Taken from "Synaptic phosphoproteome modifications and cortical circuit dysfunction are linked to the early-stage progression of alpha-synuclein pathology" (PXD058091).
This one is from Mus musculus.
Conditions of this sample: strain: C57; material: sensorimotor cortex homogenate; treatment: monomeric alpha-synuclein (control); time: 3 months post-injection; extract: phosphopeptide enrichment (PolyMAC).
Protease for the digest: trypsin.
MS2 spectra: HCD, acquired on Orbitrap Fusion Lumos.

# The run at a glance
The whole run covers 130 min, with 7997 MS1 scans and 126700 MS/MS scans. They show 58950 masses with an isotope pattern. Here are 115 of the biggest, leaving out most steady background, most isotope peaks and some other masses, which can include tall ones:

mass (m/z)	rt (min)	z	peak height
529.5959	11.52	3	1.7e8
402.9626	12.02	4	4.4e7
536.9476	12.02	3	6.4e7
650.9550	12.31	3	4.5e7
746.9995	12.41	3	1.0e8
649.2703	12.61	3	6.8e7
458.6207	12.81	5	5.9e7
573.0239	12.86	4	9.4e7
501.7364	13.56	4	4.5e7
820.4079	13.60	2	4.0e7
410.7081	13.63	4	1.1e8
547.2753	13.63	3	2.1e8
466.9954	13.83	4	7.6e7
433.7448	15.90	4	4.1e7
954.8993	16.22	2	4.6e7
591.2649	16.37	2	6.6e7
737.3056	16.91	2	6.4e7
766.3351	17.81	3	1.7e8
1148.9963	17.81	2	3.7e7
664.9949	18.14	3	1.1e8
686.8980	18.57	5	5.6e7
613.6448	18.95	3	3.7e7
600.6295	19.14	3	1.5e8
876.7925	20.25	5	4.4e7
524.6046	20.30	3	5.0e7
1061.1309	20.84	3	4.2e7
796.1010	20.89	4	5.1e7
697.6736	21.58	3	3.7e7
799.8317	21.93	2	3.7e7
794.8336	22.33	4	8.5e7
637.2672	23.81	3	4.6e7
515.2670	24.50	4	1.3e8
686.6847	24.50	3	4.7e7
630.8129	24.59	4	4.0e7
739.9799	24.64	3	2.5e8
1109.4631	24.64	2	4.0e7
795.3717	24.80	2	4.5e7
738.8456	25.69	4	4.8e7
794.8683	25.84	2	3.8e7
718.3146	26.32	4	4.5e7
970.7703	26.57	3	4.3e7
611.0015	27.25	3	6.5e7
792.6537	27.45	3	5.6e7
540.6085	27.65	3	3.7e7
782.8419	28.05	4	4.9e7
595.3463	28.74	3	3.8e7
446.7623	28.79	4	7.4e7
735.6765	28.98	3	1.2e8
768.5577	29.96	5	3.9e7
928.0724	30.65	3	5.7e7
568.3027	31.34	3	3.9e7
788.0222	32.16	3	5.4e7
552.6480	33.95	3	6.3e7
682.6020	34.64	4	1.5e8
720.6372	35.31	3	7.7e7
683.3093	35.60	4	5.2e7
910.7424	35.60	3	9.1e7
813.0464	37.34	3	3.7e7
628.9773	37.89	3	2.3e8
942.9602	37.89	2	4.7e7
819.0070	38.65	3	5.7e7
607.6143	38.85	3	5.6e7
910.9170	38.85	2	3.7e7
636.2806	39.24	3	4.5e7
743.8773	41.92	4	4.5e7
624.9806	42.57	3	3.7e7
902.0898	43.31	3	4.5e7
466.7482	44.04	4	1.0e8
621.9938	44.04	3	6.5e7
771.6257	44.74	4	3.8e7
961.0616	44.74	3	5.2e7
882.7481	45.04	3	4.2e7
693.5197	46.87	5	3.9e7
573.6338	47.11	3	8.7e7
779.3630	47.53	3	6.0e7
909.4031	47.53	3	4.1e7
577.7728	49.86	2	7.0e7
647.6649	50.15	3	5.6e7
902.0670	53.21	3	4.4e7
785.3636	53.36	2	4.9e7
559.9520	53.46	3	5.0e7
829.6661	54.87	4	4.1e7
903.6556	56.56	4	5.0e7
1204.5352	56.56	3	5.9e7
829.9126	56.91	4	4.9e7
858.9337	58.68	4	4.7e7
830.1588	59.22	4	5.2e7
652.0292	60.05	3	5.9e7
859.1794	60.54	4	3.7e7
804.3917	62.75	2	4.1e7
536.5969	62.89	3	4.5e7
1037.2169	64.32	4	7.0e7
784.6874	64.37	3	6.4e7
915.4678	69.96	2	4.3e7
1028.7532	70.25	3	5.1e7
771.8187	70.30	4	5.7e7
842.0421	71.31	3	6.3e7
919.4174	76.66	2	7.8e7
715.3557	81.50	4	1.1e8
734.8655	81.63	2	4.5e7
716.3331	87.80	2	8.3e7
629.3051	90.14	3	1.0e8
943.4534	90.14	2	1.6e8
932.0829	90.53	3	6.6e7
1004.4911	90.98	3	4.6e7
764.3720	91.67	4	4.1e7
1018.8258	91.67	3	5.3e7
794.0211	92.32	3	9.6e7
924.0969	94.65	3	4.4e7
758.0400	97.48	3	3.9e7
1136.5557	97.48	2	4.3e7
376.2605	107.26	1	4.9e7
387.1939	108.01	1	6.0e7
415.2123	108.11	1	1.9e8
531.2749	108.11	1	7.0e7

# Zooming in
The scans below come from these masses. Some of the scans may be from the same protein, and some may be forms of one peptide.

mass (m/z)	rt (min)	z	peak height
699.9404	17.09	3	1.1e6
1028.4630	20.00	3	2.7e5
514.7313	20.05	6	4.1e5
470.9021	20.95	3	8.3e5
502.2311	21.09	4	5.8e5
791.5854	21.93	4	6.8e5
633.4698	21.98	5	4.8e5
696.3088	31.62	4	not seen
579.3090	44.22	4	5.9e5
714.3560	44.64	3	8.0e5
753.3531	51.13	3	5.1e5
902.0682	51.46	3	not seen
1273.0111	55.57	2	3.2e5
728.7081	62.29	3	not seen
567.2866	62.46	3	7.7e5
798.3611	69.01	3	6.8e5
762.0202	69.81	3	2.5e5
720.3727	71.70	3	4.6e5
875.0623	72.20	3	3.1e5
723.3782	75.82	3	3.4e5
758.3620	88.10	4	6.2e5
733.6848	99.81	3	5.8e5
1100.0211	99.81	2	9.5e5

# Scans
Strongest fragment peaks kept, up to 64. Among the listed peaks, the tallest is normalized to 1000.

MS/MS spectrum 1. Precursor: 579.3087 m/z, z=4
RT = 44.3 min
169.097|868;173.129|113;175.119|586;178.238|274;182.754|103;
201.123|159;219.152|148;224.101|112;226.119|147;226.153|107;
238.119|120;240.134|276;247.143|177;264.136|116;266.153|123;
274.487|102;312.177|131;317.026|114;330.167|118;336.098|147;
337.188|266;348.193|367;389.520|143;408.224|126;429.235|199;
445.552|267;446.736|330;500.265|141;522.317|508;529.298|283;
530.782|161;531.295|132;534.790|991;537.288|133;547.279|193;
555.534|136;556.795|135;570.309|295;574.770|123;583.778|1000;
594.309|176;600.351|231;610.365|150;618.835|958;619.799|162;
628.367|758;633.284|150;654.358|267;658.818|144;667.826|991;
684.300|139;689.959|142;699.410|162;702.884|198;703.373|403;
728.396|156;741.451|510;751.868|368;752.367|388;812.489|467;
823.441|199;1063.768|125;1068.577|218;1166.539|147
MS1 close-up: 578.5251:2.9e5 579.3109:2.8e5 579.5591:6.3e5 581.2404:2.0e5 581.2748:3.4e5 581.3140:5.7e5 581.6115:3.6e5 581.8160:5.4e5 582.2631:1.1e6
Identified fragments: internal-AP 169.097, y1 175.119, internal-APA 240.134, internal-PAP 266.153, y2 312.177, internal-SEL 330.167, internal-APAP 337.188, y10+++ 389.520, internal-PAPAA 408.224, internal-SELV 429.235, y12+++ 445.552, y4 522.317, b5 529.298, y10-H3PO4++ 534.790, y11-H3PO4++ 570.309, y10-H2O++ 574.770, y10++ 583.778, y12-H3PO4++ 618.835, b6 628.367, y13-H3PO4++ 654.358, y12-H2O++ 658.818, y12++ 667.826, y14-H3PO4++ 702.884, y6-H3PO4 728.396, b7 741.451, y14++ 751.868, y14++ isotope 752.367, b8 812.489, y10-H3PO4 1068.577, y10 1166.539
Peptide candidates:
#1 AKSELVLAPAPAPAATHS[Phospho]PLHR 0.95
#2 AKSELVLAPAPAPAAT[Phospho]HSPLHR 0.05
The site of the modification is ambiguous.
Source protein: Sphingosine kinase 2 (Sphk2, Q9JIA7)

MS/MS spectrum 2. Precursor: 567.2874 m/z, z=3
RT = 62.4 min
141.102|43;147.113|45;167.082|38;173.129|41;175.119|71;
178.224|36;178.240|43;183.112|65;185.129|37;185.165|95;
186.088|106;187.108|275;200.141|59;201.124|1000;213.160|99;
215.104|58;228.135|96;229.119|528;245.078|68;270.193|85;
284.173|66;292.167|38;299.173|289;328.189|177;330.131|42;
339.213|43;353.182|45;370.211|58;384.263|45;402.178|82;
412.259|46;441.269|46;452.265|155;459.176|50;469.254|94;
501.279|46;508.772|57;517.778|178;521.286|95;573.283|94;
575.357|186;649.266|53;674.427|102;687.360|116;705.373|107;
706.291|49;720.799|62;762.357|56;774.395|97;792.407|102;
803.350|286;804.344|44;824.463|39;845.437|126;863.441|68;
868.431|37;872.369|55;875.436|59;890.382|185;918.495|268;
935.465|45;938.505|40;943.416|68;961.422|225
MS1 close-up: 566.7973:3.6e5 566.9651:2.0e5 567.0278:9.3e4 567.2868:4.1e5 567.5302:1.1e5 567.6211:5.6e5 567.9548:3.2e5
Identified fragments: y1 147.113, internal-LA 185.129, internal-LV-CO 185.165, internal-AN 186.088, internal-NL-CO 200.141, a2 201.124, internal-LV 213.160, internal-NL 228.135, b2 229.119, y2 284.173, internal-LAN 299.173, b3 328.189, internal-ANLA 370.211, y7++ 402.178, internal-LANL 412.259, b4 441.269, y4 452.265, y5-H3PO4 521.286, y7-H3PO4 705.373, y6 706.291, y8-H3PO4 792.407, y7 803.350, y9-H3PO4 863.441, y8-H2O 872.369, y8 890.382, y9-H2O 943.416, y9 961.422
Peptide candidates:
#1 DLVLANLASPSS[Phospho]PAHK 0.95
Source protein: Telomeric repeat-binding factor 2 (Terf2, O35144)

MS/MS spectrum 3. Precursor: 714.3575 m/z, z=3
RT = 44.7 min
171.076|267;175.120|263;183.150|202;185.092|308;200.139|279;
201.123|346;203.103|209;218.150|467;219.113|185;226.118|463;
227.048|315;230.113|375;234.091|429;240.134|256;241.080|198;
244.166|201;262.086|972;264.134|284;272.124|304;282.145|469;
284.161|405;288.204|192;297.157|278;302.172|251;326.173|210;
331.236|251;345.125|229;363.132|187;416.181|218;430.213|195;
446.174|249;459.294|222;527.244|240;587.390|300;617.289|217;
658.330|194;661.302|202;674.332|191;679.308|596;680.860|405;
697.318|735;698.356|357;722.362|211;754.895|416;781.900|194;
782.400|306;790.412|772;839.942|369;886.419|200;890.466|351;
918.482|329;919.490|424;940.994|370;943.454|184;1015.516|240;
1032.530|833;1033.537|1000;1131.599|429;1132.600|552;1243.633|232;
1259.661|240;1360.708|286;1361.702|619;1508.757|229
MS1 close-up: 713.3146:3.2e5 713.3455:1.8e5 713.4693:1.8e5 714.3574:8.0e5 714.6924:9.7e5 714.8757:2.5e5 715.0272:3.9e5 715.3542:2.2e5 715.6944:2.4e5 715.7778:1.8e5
Identified fragments: y2-H2O 200.139, y2-NH3 201.123, y2 218.150, a2 234.091, b2 262.086, internal-TTV-H2O 284.161, internal-TTV 302.172, y3 331.236, b3-H2O 345.125, b3 363.132, b4-H2O 446.174, y5 459.294, y6 587.390, y13++ 680.860, y9 918.482, y10-NH3 1015.516, y10 1032.530, y10 isotope 1033.537, y11 1131.599, y11 isotope 1132.600, y12 1259.661, y13 1360.708
Peptide candidates:
#1 TC[Carbamidomethyl]TTVAFTQVNSEDKGALAK 0.99
Source protein: Large ribosomal subunit protein eL8 (Rpl7a, P12970)

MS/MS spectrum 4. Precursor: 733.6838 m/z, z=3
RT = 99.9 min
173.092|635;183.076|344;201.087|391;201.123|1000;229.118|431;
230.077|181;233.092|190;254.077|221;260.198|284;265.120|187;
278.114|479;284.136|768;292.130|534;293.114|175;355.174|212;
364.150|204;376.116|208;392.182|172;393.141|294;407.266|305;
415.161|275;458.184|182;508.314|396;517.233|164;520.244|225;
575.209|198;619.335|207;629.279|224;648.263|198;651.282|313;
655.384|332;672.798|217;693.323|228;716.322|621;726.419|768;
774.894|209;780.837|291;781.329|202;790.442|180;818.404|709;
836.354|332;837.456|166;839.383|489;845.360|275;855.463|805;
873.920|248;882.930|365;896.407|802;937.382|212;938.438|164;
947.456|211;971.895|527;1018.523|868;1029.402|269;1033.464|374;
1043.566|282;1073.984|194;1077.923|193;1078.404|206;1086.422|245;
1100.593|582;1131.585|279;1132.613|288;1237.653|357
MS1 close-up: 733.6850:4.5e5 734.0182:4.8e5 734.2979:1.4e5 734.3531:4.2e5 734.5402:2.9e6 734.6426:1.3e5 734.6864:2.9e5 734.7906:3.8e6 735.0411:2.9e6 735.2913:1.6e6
Identified fragments: a2 201.123, b2 229.118, y2 260.198, internal-YEA 364.150, b3 392.182, y3 407.266, y4 508.314, b4 520.244, b5 651.282, y5 655.384, y6 726.419, y7-H2O 837.456, y7 855.463, y8 1018.523
Peptide candidates:
#1 DLYQMSDSQLYEAFTFLK 0.99
Source protein: Dihydropyrimidinase-related protein 1 (Crmp1, P97427)

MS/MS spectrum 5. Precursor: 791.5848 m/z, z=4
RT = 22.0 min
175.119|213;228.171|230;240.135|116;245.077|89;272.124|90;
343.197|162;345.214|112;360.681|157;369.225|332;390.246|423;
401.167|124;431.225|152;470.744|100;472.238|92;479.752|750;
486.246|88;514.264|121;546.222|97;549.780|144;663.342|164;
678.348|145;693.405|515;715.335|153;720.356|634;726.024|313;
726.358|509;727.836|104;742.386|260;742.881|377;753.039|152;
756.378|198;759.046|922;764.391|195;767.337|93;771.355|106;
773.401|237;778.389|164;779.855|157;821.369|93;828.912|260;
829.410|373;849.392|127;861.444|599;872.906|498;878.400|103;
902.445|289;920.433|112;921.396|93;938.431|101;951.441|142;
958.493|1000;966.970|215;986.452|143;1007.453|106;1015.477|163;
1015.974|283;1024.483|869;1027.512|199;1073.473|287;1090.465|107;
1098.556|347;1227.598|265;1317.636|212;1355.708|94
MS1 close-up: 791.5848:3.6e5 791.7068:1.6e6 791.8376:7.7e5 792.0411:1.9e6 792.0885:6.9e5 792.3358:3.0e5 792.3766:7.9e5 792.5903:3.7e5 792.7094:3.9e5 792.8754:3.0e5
Identified fragments: y1 175.119, y6++ 360.681, y4 486.246, y12++ 715.335, y6 720.356, y13++ 779.855, y7 849.392, y15++ 872.906, b8-H3PO4 921.396, y8 986.452, y18++ 1015.477, y18++ isotope 1015.974
Peptide candidates:
#1 S[Phospho]AS[Phospho]QERSLDEGVSVEGEKEHEPHSSHR 0.40
#2 S[Phospho]ASQERS[Phospho]LDEGVSVEGEKEHEPHSSHR 0.30
#3 SAS[Phospho]QERS[Phospho]LDEGVSVEGEKEHEPHSSHR 0.15
The site of the modification is ambiguous.
Source protein: Voltage-dependent R-type calcium channel subunit alpha-1E (Cacna1e, Q61290)

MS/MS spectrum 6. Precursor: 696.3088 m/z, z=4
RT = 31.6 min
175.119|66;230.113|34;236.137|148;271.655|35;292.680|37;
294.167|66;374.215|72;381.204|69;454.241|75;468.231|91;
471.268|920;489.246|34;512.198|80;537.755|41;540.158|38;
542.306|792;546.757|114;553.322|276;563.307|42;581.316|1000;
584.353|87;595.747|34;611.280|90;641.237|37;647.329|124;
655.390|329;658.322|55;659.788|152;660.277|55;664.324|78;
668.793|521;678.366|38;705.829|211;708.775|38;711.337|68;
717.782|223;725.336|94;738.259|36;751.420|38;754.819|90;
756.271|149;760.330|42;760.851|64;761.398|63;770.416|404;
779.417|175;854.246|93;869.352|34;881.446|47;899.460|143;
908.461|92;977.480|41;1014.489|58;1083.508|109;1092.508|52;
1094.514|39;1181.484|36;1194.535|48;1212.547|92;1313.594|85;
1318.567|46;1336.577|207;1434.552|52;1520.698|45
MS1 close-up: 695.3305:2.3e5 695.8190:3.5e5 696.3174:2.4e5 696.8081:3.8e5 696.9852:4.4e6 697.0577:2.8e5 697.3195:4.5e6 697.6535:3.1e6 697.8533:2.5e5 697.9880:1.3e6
Identified fragments: b6-H2O 563.307, b6 581.316, b7 678.366, y14-NH3++ 760.330, b23-H2O++ 1194.535, b25++ 1318.567
Peptide candidates:
#1 RRGGPGPGM[Oxidation]M[Oxidation]C[Carbamidomethyl]GAVSDLLSDTEEDDK 0.40
#2 anything else 0.60
Source protein: a variant or close relative of Voltage-dependent R-type calcium channel subunit alpha-1E (Cacna1e, Q61290), if the peptide is right

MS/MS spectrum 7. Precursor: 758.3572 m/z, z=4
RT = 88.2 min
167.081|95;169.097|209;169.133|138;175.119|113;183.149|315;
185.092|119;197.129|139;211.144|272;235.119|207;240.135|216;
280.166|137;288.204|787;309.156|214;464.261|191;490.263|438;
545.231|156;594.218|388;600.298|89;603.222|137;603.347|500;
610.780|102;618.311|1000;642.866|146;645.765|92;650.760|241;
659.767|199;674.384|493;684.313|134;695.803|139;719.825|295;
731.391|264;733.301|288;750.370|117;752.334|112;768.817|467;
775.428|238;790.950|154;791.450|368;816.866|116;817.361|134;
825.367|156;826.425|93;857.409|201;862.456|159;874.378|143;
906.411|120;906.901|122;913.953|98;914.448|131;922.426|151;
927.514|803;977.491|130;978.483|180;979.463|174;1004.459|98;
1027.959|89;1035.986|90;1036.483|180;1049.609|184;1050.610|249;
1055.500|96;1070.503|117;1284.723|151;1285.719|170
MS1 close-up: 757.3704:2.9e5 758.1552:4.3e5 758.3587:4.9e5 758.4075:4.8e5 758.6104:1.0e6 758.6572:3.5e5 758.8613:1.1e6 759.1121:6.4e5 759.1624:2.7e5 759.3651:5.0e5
Identified fragments: y1 175.119, a2 183.149, b2 211.144, y2 288.204, y4 490.263, y5 603.347, y6 674.384, y7 775.428, b15-H3PO4++ 857.409, b16-H3PO4++ 913.953, b16-H3PO4++ isotope 914.448, y9 977.491, b18-H3PO4++ 1035.986, b18-H3PO4++ isotope 1036.483
Peptide candidates:
#1 LPLPDDHDLS[Phospho]DRELDLEDSTALSDLR 0.90
Source protein: Nesprin-1 (Syne1, A0A1L1STC6)

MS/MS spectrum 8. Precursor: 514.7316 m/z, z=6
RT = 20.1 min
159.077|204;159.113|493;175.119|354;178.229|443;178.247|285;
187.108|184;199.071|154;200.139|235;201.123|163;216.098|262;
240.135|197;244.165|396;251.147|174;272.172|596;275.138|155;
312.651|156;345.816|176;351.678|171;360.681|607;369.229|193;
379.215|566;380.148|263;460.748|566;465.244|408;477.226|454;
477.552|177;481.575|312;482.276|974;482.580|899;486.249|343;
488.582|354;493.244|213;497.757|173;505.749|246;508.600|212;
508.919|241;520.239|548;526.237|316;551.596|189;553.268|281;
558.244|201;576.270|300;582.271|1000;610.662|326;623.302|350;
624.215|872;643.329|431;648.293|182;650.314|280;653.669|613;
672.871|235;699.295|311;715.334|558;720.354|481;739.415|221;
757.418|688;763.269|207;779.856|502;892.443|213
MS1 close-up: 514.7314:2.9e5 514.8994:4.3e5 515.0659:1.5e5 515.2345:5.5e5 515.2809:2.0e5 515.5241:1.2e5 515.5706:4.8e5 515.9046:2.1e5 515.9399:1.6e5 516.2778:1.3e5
Identified fragments: b2 159.077, y1 175.119, y6-H2O++ 351.678, y6++ 360.681, y12+++ 477.226, y13+++ 520.239, y15+++ 582.271, y5 623.302, y12++ 715.334, y6 720.354, y13++ 779.856
Peptide candidates:
#1 SAS[Phospho]QERSLDEGVSVEGEKEHEPHSSHR 0.45
#2 SASQERS[Phospho]LDEGVSVEGEKEHEPHSSHR 0.30
#3 S[Phospho]ASQERSLDEGVSVEGEKEHEPHSSHR 0.10
#4 anything else 0.15
The site of the modification is ambiguous.
Source protein: Voltage-dependent R-type calcium channel subunit alpha-1E (Cacna1e, Q61290)

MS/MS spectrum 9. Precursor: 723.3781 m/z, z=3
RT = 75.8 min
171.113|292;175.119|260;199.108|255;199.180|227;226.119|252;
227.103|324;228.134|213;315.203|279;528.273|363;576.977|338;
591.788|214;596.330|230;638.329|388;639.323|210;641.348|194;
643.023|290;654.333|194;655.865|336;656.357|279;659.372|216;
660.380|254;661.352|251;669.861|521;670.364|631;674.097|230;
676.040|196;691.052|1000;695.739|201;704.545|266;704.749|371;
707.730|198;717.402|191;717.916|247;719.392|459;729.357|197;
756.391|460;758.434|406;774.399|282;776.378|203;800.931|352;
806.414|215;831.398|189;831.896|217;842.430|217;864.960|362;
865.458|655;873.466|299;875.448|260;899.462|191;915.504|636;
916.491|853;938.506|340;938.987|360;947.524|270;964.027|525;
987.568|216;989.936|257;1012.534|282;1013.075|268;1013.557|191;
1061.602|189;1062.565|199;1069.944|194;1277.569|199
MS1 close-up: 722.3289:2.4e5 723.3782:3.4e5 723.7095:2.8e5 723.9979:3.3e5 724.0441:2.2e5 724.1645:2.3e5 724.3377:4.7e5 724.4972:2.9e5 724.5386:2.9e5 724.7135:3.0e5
Identified fragments: y3 315.203, b10++ 591.788, b6-H3PO4 638.329, b11-H2O++ 639.323, y12-H2O++ 659.372, y7-H2O 756.391, y7 774.399, y8 873.466, b15-NH3++ 875.448, b9-H3PO4 947.524
Peptide candidates:
#1 DSRPLS[Phospho]PVLHLVKDESPAK 0.80
#2 DS[Phospho]RPLSPVLHLVKDESPAK 0.10
The site of the modification is ambiguous.
Source protein: SEC24 homolog B, COPII coat complex component (Sec24b, Q80ZX0)

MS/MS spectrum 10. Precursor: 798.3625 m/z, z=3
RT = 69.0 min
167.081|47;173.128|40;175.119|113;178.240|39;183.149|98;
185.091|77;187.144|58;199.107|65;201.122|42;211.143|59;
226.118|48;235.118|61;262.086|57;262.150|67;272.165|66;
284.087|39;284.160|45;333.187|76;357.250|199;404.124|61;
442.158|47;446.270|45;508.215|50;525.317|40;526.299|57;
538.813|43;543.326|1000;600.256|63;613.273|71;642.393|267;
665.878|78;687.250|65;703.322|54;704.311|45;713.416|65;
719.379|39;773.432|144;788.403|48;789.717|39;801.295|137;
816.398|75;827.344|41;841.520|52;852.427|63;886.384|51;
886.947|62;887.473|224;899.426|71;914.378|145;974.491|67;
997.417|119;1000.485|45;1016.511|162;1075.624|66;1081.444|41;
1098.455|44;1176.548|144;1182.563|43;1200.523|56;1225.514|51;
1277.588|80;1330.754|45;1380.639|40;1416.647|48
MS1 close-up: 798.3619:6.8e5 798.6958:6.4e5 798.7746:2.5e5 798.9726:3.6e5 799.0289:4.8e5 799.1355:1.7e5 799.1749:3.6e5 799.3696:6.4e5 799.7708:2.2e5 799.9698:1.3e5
Identified fragments: y1 175.119, internal-PL-CO 183.149, internal-PL 211.143, internal-TC[Carbamidomethyl] 262.086, y2 262.150, y5++ 272.165, y3 333.187, internal-C[Carbamidomethyl]EN 404.124, y4 446.270, b8++ 508.215, y5-H2O 525.317, y5-NH3 526.299, y5 543.326, b10-H2O++ 600.256, y6 642.393, b5 687.250, b6-H3PO4 703.322, y7 773.432, b6 801.295, b7-H3PO4 816.398, b14-H3PO4++ 827.344, a7 886.384, y8 887.473, b7 914.378, b8-H2O 997.417, y9 1016.511, b9-H2O 1098.455, y10 1176.548, y11 1277.588
Peptide candidates:
#1 TRS[Phospho]FDNLTTTC[Carbamidomethyl]ENMVPLASR 0.80
#2 T[Phospho]RSFDNLTTTC[Carbamidomethyl]ENMVPLASR 0.15
The site of the modification is ambiguous.
Source protein: Phosphatidylinositol-3,5-bisphosphate 3-phosphatase MTMR3 (Mtmr3, Q8K296)

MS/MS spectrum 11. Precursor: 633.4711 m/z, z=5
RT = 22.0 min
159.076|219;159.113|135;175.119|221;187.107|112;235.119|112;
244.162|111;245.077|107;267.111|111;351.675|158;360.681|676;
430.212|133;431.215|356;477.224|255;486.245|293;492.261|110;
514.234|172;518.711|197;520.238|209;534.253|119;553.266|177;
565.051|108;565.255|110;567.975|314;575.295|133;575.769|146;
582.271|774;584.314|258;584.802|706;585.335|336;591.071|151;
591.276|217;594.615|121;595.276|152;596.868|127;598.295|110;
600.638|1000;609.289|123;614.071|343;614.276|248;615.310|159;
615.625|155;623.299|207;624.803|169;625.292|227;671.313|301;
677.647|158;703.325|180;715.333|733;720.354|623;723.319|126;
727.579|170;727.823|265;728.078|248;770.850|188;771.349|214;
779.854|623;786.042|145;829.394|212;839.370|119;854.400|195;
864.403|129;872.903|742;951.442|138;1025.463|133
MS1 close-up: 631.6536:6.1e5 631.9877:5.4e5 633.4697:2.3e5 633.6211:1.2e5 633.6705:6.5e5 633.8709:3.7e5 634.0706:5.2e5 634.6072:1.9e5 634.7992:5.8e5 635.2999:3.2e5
Identified fragments: b2 159.076, internal-VS-CO 159.113, y1 175.119, internal-VS 187.107, internal-PH 235.119, internal-DE 245.077, internal-EH 267.111, y6-H2O++ 351.675, y6++ 360.681, y12+++ 477.224, y4 486.245, b9-H3PO4++ 518.711, y13+++ 520.238, y14+++ 553.266, y15+++ 582.271, y5 623.299, y6-NH3 703.325, y12++ 715.333, y6 720.354, y13-H2O++ 770.850, y13-H2O++ isotope 771.349, y13++ 779.854, y14++ 829.394, y15++ 872.903
Peptide candidates:
#1 SAS[Phospho]QERS[Phospho]LDEGVSVEGEKEHEPHSSHR 0.70
#2 S[Phospho]AS[Phospho]QERSLDEGVSVEGEKEHEPHSSHR 0.10
#3 S[Phospho]ASQERS[Phospho]LDEGVSVEGEKEHEPHSSHR 0.10
#4 anything else 0.10
The site of the modification is ambiguous.
Source protein: Voltage-dependent R-type calcium channel subunit alpha-1E (Cacna1e, Q61290)

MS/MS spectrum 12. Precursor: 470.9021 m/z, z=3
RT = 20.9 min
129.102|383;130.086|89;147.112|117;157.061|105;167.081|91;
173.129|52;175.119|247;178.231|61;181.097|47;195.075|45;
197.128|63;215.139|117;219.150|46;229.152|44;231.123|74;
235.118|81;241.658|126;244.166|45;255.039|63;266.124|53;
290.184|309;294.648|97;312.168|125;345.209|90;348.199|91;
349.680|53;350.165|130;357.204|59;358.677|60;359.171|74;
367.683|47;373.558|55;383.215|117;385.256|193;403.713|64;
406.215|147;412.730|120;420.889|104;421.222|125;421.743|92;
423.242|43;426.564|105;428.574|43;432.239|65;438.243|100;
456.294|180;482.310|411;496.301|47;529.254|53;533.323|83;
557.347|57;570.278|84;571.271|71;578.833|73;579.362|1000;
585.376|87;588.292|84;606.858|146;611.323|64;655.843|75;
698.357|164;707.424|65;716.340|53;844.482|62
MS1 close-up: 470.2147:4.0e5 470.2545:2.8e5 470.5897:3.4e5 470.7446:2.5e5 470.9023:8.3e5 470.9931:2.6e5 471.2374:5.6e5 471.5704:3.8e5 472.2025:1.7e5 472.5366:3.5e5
Identified fragments: b2-H3PO4 157.061, y1 175.119, y4++ 241.658, b2 255.039, y5++ 290.184, b7-H3PO4++ 367.683, y3 385.256, prec-H3PO4+++ 438.243, y4 482.310, y10++ 578.833, y5 579.362, y6 707.424, y7 844.482
Peptide candidates:
#1 SS[Phospho]PSKHQPPPIR 0.75
#2 S[Phospho]SPSKHQPPPIR 0.25
The site of the modification is ambiguous.
Source protein: Dihydropyrimidinase-related protein 1 (Crmp1, P97427)

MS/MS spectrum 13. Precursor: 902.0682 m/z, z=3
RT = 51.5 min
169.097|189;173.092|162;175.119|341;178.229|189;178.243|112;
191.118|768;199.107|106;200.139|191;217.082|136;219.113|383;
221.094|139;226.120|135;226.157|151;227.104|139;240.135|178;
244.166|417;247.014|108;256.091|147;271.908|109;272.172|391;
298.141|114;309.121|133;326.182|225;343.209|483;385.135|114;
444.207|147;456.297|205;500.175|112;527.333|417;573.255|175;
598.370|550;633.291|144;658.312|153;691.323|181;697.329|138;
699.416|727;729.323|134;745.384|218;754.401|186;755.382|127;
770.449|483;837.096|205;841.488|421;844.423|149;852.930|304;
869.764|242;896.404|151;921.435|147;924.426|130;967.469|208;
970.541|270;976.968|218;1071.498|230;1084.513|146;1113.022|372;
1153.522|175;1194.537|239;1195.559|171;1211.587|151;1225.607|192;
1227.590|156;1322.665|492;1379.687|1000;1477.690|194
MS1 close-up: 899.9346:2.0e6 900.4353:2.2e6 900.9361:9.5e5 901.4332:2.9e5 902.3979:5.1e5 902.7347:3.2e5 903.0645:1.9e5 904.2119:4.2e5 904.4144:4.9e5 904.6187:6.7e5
Identified fragments: internal-PA 169.097, internal-AT 173.092, y1 175.119, a2 191.118, internal-AK 200.139, internal-SE 217.082, b2 219.113, internal-YG 221.094, y3-NH3 326.182, y3 343.209, internal-DEAK 444.207, y4 456.297, y5 527.333, y6 598.370, y7 699.416, y16-H3PO4++ 754.401, y8 770.449, y9 841.488, prec-NH3+++ 896.404, y10 970.541, y22-H3PO4++ 1084.513, y23-H3PO4++ 1113.022, y24-H3PO4++ 1194.537, y13-H3PO4 1225.607, y14-H3PO4 1322.665, y15-H3PO4 1379.687, y15 1477.690
Peptide candidates:
#1 AFYGSEEDEAKGPGS[Phospho]EEAATAALPAR 0.99
Source protein: AP-3 complex subunit beta-2 (Ap3b2, Q9JME5)

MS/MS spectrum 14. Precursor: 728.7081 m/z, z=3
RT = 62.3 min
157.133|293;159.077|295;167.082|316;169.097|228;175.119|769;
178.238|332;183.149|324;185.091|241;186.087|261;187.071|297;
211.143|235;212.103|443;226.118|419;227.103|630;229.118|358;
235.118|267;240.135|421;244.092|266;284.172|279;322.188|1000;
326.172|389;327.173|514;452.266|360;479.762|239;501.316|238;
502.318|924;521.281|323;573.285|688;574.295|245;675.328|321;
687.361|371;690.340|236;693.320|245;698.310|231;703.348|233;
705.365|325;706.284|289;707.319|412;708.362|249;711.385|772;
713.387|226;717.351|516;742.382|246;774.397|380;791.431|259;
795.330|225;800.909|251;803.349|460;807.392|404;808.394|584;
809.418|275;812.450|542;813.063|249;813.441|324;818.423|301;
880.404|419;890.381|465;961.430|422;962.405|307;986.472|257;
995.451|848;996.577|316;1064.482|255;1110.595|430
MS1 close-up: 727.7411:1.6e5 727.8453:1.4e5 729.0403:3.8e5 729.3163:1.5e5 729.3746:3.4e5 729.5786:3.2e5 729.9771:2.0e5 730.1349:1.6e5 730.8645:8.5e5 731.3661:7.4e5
Against scan 2, this peptide measures about 484.26 Da heavier. Recurring here: that scan's y2, y4, y6, y7, y8 and y9. Shifted by that mass: that scan's b2 to 713.387 (b6 here), b3 to 812.450 (b7 here).
Identified fragments: b2 229.118, y2 284.172, y4 452.266, y5-H3PO4 521.281, y7-H3PO4 705.365, y6 706.284, b6 713.387, y7 803.349, b7 812.450, y8 890.381, y9 961.430, b9 996.577, b10 1110.595
Peptide candidates:
#1 LDQKDLVLANLASPSS[Phospho]PAHK 0.95
Source protein: Telomeric repeat-binding factor 2 (Terf2, O35144)

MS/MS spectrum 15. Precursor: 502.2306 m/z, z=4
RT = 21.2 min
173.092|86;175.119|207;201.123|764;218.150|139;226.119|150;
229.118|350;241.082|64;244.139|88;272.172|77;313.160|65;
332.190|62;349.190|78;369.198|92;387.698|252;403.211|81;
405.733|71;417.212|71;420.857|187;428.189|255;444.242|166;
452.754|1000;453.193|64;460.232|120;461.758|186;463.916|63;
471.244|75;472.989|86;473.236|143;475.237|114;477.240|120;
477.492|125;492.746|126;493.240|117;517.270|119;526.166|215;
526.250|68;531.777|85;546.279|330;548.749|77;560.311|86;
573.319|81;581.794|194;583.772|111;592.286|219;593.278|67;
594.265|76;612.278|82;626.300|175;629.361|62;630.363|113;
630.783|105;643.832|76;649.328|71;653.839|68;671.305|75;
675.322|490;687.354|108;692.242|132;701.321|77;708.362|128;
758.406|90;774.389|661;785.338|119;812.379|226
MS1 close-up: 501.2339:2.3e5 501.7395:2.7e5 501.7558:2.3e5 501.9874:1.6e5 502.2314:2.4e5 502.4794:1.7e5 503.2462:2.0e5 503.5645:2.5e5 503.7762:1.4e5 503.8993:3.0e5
Identified fragments: y1 175.119, b2 244.139, b3-H3PO4 313.160, y3 369.198, b4-H3PO4 428.189, b4 526.166, y9-NH3++ 583.772, y9++ 592.286, b6-H3PO4 612.278, y5 626.300, b6-H2O 692.242, y6 812.379
Peptide candidates:
#1 RSS[Phospho]DPSLNEKWQEHGR 0.65
#2 RS[Phospho]SDPSLNEKWQEHGR 0.30
The site of the modification is ambiguous.
Source protein: Phosphatidylinositol-3,5-bisphosphate 3-phosphatase MTMR3 (Mtmr3, Q8K296)

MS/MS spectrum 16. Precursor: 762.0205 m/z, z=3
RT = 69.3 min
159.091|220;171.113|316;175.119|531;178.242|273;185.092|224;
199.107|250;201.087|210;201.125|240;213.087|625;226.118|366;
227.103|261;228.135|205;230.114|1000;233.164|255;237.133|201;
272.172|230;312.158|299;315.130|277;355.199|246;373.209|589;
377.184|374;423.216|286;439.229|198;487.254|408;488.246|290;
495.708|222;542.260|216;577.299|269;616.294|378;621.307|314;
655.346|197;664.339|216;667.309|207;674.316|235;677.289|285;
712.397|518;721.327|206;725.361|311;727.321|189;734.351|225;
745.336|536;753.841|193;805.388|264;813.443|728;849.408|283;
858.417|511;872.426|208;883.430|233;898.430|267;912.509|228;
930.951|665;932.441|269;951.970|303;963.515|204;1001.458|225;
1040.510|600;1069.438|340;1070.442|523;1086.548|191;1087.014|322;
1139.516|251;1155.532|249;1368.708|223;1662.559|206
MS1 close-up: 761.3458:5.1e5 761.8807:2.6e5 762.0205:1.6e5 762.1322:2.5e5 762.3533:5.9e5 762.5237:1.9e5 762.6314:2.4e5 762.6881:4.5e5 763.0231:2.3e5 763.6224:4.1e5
Identified fragments: b2-NH3 213.087, b2 230.114, y3-H2O 355.199, y3 373.209, b3 377.184, y4 487.254, b5 577.299, y5 616.294, y6-H2O 727.321, y6 745.336, y14-H3PO4++ 805.388, y7 858.417
Peptide candidates:
#1 TQFLSPTQNES[Phospho]LLEENPEK 0.95
Source protein: AP-3 complex subunit beta-2 (Ap3b2, Q9JME5)

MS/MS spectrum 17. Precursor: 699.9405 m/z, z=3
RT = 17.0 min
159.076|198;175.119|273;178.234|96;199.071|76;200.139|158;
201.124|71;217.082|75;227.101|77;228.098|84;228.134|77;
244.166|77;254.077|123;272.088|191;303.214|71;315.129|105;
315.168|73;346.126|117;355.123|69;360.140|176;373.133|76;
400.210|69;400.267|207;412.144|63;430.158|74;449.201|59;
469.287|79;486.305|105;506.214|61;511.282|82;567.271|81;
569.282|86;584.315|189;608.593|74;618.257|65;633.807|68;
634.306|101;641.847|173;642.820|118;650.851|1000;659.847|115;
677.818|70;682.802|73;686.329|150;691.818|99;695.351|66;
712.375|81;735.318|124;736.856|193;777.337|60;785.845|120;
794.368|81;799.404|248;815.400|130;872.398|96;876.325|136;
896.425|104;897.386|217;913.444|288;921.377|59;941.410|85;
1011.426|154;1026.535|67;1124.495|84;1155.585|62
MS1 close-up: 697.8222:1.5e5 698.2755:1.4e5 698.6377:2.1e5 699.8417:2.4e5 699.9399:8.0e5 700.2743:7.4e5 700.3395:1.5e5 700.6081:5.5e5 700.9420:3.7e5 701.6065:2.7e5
Identified fragments: b2 159.076, y1 175.119, internal-DT-H2O 199.071, internal-LN-CO 200.139, internal-DT 217.082, b3-H3PO4 228.098, internal-LN 228.134, y2 303.214, b4-H3PO4 315.129, internal-LNS 315.168, internal-SEE 346.126, y7-H3PO4++ 400.210, y3 400.267, b5-H3PO4 430.158, y7++ 449.201, y4-H3PO4 469.287, y8++ 506.214, y4 567.271, y5-H3PO4 584.315, y11-H3PO4++ 642.820, y11-H2O++ 682.802, y12-H3PO4++ 686.329, y6-H3PO4 712.375, y12++ 735.318, y13-H3PO4++ 736.856, y13-NH3++ 777.337, y13++ 785.845, y14-H3PO4++ 794.368, y7-H3PO4 799.404, b9-H3PO4 876.325, y7 897.386, y8-H3PO4 913.444, y16-H3PO4++ 921.377, y8 1011.426, y9-H3PO4 1026.535, y9 1124.495, y10-H3PO4 1155.585
Peptide candidates:
#1 SAS[Phospho]SDTSEELNSQDS[Phospho]PKR 0.70
#2 SASS[Phospho]DTSEELNSQDS[Phospho]PKR 0.30
The site of the modification is ambiguous.
Source protein: Na(+)/H(+) exchange regulatory cofactor NHE-RF1 (Nherf1, P70441)

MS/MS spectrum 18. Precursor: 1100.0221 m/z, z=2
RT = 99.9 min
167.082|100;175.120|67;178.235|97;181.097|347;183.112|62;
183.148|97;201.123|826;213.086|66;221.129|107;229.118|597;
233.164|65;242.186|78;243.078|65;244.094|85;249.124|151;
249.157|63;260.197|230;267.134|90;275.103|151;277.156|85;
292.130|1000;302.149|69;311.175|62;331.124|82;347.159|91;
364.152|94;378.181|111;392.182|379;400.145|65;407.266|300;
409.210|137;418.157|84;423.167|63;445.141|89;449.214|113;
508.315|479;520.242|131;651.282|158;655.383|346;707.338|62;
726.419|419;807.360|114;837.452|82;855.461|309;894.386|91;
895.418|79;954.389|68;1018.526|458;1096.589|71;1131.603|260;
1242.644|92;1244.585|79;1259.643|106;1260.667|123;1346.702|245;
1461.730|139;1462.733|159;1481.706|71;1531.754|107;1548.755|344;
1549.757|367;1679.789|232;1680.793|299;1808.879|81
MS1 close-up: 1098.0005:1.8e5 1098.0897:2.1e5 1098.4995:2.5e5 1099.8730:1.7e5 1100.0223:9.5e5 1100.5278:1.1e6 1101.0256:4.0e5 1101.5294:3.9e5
Same neutral mass as scan 4, in a different charge state and at about the same time. The peaks in common include that scan's b5, y2, y3, y4, y5, y6, y7 and y8.
Identified fragments: a2 201.123, internal-FT-CO 221.129, b2 229.118, y2-H2O 242.186, internal-FT 249.124, y2 260.197, internal-LY 277.156, internal-YQ 292.130, internal-DSQ 331.124, internal-YEA 364.152, b3 392.182, y3 407.266, internal-SDSQ 418.157, internal-YQM 423.167, y4 508.315, b4 520.242, b5 651.282, y5 655.383, y6 726.419, y7-H2O 837.452, y7 855.461, y8 1018.526, y9 1131.603, y10-NH3 1242.644, y11 1346.702, y12 1461.730, y12 isotope 1462.733, y13 1548.755, y13 isotope 1549.757, y14 1679.789, y14 isotope 1680.793
Peptide candidates:
#1 DLYQMSDSQLYEAFTFLK 0.99
Source protein: Dihydropyrimidinase-related protein 1 (Crmp1, P97427)

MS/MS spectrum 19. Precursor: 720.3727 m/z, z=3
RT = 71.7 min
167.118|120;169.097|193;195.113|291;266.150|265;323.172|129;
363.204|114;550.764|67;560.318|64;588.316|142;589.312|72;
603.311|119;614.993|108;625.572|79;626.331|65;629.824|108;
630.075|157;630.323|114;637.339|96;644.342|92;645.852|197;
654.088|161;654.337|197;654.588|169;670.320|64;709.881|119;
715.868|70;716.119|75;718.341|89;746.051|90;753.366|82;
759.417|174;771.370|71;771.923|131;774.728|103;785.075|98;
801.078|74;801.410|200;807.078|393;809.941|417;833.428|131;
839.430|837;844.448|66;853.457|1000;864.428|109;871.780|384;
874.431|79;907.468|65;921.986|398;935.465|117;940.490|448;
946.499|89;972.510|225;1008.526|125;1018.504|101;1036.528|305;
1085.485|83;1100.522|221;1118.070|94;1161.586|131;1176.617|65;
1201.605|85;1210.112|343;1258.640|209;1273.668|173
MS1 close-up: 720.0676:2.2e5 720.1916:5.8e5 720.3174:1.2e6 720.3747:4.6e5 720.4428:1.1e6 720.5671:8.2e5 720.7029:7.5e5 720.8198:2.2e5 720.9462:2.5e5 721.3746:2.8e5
Identified fragments: y10++ 550.764, y5 603.311, y6 718.341, b8 833.428, y8 874.431, b9 946.499, y10 1100.522
Peptide candidates:
#1 AVGKDNFTLIPEGVN[Deamidated]GIEER 0.75
#2 anything else 0.25
Source protein: Dihydropyrimidinase-related protein 1 (Crmp1, P97427) (or a close relative), if the peptide is right

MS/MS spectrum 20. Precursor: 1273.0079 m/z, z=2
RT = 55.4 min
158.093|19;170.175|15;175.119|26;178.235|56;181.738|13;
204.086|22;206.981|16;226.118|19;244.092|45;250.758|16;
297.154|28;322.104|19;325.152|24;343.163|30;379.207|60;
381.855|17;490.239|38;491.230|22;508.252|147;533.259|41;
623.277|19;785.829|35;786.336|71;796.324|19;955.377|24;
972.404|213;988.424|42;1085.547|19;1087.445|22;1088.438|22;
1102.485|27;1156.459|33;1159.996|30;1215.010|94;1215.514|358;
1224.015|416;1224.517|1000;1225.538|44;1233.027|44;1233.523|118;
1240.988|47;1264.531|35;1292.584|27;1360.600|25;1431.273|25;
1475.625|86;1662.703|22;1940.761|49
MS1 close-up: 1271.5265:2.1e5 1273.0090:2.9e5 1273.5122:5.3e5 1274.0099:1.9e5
Identified fragments: y1-NH3 158.093, y1 175.119, b2 244.092, b3-H2O 325.152, b3 343.163, y3 379.207, y4-H2O 490.239, y4-NH3 491.230, y4 508.252, y5 623.277, y13-H3PO4++ 785.829, y6 786.336, y8-NH3 955.377, y8 972.404, y16-H3PO4++ 988.424, y9 1087.445, y18-H3PO4++ 1102.485, y10-H3PO4 1156.459, prec-H3PO4++ 1224.015, prec-H3PO4++ isotope 1224.517, b11-H3PO4 1360.600, b12-H3PO4 1475.625
Peptide candidates:
#1 ENVEYIEREES[Phospho]DGEYDEFGR 0.99
Source protein: Zinc finger Ran-binding domain-containing protein 2 (Zranb2, Q9R020)

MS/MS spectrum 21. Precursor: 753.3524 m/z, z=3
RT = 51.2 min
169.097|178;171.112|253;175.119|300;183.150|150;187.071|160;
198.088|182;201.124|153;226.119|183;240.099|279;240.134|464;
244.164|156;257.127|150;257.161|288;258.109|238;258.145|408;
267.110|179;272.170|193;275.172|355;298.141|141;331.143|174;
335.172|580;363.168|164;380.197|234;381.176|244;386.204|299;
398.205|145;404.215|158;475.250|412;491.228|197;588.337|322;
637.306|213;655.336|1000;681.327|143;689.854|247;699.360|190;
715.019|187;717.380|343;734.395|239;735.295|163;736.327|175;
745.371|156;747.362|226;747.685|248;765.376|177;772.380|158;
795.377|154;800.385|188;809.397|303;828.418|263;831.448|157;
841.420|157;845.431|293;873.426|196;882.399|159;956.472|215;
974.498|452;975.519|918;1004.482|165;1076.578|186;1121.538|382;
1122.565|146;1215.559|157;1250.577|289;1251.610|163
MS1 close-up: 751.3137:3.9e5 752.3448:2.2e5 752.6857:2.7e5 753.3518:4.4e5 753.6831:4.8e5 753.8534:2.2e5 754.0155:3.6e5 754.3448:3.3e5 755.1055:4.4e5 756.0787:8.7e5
Identified fragments: b2-H3PO4 198.088, y2-H2O 257.161, y2-NH3 258.145, y2 275.172, y3-H2O 386.204, b4-H3PO4 398.205, y3 404.215, y4 475.250, y5 588.337, y11-NH3++ 681.327, y11++ 689.854, y6-H2O 699.360, y6 717.380, y12-NH3++ 745.371, prec-NH3+++ 747.685, y13-NH3++ 809.397, y7-NH3 828.418, y7 845.431, y14-NH3++ 873.426, y8-H2O 956.472, y8 974.498, y9 1121.538, y10 1250.577
Peptide candidates:
#1 QS[Phospho]SLQQQKEFEQELAEQK 0.55
#2 QSS[Phospho]LQQQKEFEQELAEQK 0.40
The site of the modification is ambiguous.
Source protein: Nesprin-1 (Syne1, A0A1L1STC6)

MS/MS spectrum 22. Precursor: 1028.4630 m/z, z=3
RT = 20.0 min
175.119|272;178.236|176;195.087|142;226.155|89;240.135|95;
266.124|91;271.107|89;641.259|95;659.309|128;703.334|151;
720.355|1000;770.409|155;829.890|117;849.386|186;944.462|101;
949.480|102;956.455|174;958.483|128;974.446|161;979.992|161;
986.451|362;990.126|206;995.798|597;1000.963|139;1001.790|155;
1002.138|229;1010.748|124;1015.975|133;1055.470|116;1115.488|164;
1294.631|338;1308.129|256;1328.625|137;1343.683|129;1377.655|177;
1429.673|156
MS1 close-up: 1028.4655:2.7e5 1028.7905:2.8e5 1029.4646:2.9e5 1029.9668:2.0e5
Identified fragments: y1 175.119, b6 659.309, y6-NH3 703.334, y6 720.355, y7 849.386, b9-H2O 956.455, b9 974.446, y8 986.451, prec-H3PO4+++ 995.798, y18++ 1055.470, y9 1115.488, b13-H3PO4 1328.625, y12 1429.673
Peptide candidates:
#1 SASQERSLDEGVS[Phospho]VEGEKEHEPHSSHR 0.60
#2 SASQERS[Phospho]LDEGVSVEGEKEHEPHSSHR 0.15
#3 S[Phospho]ASQERSLDEGVSVEGEKEHEPHSSHR 0.05
#4 SAS[Phospho]QERSLDEGVSVEGEKEHEPHSSHR 0.05
The site of the modification is ambiguous.
Source protein: Voltage-dependent R-type calcium channel subunit alpha-1E (Cacna1e, Q61290)

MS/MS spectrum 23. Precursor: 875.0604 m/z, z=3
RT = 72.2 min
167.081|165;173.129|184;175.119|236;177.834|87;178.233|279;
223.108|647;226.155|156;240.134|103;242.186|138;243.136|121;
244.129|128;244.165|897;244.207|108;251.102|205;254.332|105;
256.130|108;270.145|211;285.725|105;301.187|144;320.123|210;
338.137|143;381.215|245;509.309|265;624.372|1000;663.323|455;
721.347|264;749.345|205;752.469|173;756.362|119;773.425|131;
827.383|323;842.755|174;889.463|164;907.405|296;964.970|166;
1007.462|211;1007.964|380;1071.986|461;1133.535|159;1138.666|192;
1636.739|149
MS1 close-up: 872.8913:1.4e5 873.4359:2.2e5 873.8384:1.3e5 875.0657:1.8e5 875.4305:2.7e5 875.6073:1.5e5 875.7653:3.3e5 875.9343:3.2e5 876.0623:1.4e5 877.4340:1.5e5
Identified fragments: y1 175.119, b3-H3PO4 270.145, y5 663.323, y12++ 721.347, y14++ 827.383, y15++ 907.405, y17++ 1007.462, y17++ isotope 1007.964, y18++ 1071.986, y14-NH3 1636.739
Peptide candidates:
#1 S[Phospho]LSIESLC[Carbamidomethyl]PDEGRHLADWQSSR 0.75
#2 SLS[Phospho]IESLC[Carbamidomethyl]PDEGRHLADWQSSR 0.15
The site of the modification is ambiguous.
Source protein: StAR-related lipid transfer protein 8 (Stard8, Q8K031)

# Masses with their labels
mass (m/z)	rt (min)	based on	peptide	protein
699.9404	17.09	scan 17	SAS[Phospho]SDTSEELNSQDS[Phospho]PKR (site uncertain)	Nherf1
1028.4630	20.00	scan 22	SASQERSLDEGVS[Phospho]VEGEKEHEPHSSHR (site uncertain)	Cacna1e
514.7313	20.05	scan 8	SAS[Phospho]QERSLDEGVSVEGEKEHEPHSSHR (site uncertain)	Cacna1e
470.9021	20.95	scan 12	SS[Phospho]PSKHQPPPIR (site uncertain)	Crmp1
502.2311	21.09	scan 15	RSS[Phospho]DPSLNEKWQEHGR (site uncertain)	Mtmr3
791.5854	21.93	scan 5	S[Phospho]AS[Phospho]QERSLDEGVSVEGEKEHEPHSSHR (site uncertain)	Cacna1e
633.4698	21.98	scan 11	SAS[Phospho]QERS[Phospho]LDEGVSVEGEKEHEPHSSHR (site uncertain)	Cacna1e
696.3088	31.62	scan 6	RRGGPGPGM[Oxidation]M[Oxidation]C[Carbamidomethyl]GAVSDLLSDTEEDDK (only a guess)	a variant or close relative of Cacna1e, if the peptide is right
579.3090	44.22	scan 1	AKSELVLAPAPAPAATHS[Phospho]PLHR (site uncertain)	Sphk2
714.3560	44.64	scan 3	TC[Carbamidomethyl]TTVAFTQVNSEDKGALAK	Rpl7a
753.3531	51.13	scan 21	QS[Phospho]SLQQQKEFEQELAEQK (site uncertain)	Syne1
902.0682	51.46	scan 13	AFYGSEEDEAKGPGS[Phospho]EEAATAALPAR	Ap3b2
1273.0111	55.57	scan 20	ENVEYIEREES[Phospho]DGEYDEFGR	Zranb2
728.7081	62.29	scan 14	LDQKDLVLANLASPSS[Phospho]PAHK	Terf2
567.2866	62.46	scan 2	DLVLANLASPSS[Phospho]PAHK	Terf2
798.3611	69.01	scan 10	TRS[Phospho]FDNLTTTC[Carbamidomethyl]ENMVPLASR (site uncertain)	Mtmr3
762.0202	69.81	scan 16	TQFLSPTQNES[Phospho]LLEENPEK	Ap3b2
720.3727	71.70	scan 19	AVGKDNFTLIPEGVN[Deamidated]GIEER (uncertain)	Crmp1 (or a close relative), if the peptide is right
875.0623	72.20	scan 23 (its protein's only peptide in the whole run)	S[Phospho]LSIESLC[Carbamidomethyl]PDEGRHLADWQSSR (site uncertain)	Stard8 (rests on one peptide)
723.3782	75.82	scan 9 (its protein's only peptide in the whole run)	DSRPLS[Phospho]PVLHLVKDESPAK (site uncertain)	Sec24b (rests on one peptide)
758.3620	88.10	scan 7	LPLPDDHDLS[Phospho]DRELDLEDSTALSDLR	Syne1
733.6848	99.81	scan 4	DLYQMSDSQLYEAFTFLK	Crmp1
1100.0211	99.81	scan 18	DLYQMSDSQLYEAFTFLK	Crmp1

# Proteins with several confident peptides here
- Scans 2 and 14: 2 peptides of Telomeric repeat-binding factor 2 (Terf2, O35144). These scans cover residues 352-371 of its 541 residues.
- Scans 4, 12 and 18: 2 peptides of Dihydropyrimidinase-related protein 1 (Crmp1, P97427). These scans cover residues 172-189 and 521-532 of its 572 residues. Scan 19 may belong here too.
- Scans 7 and 21: 2 peptides of Nesprin-1 (Syne1, A0A1L1STC6). These scans cover residues 6216-6233 and 8195-8220 of its 8799 residues.
- Scans 10 and 15: 2 peptides of Phosphatidylinositol-3,5-bisphosphate 3-phosphatase MTMR3 (Mtmr3, Q8K296). These scans cover residues 611-646 of its 1196 residues.
- Scans 13 and 16: 2 peptides of AP-3 complex subunit beta-2 (Ap3b2, Q9JME5). These scans cover residues 249-293 of its 1082 residues.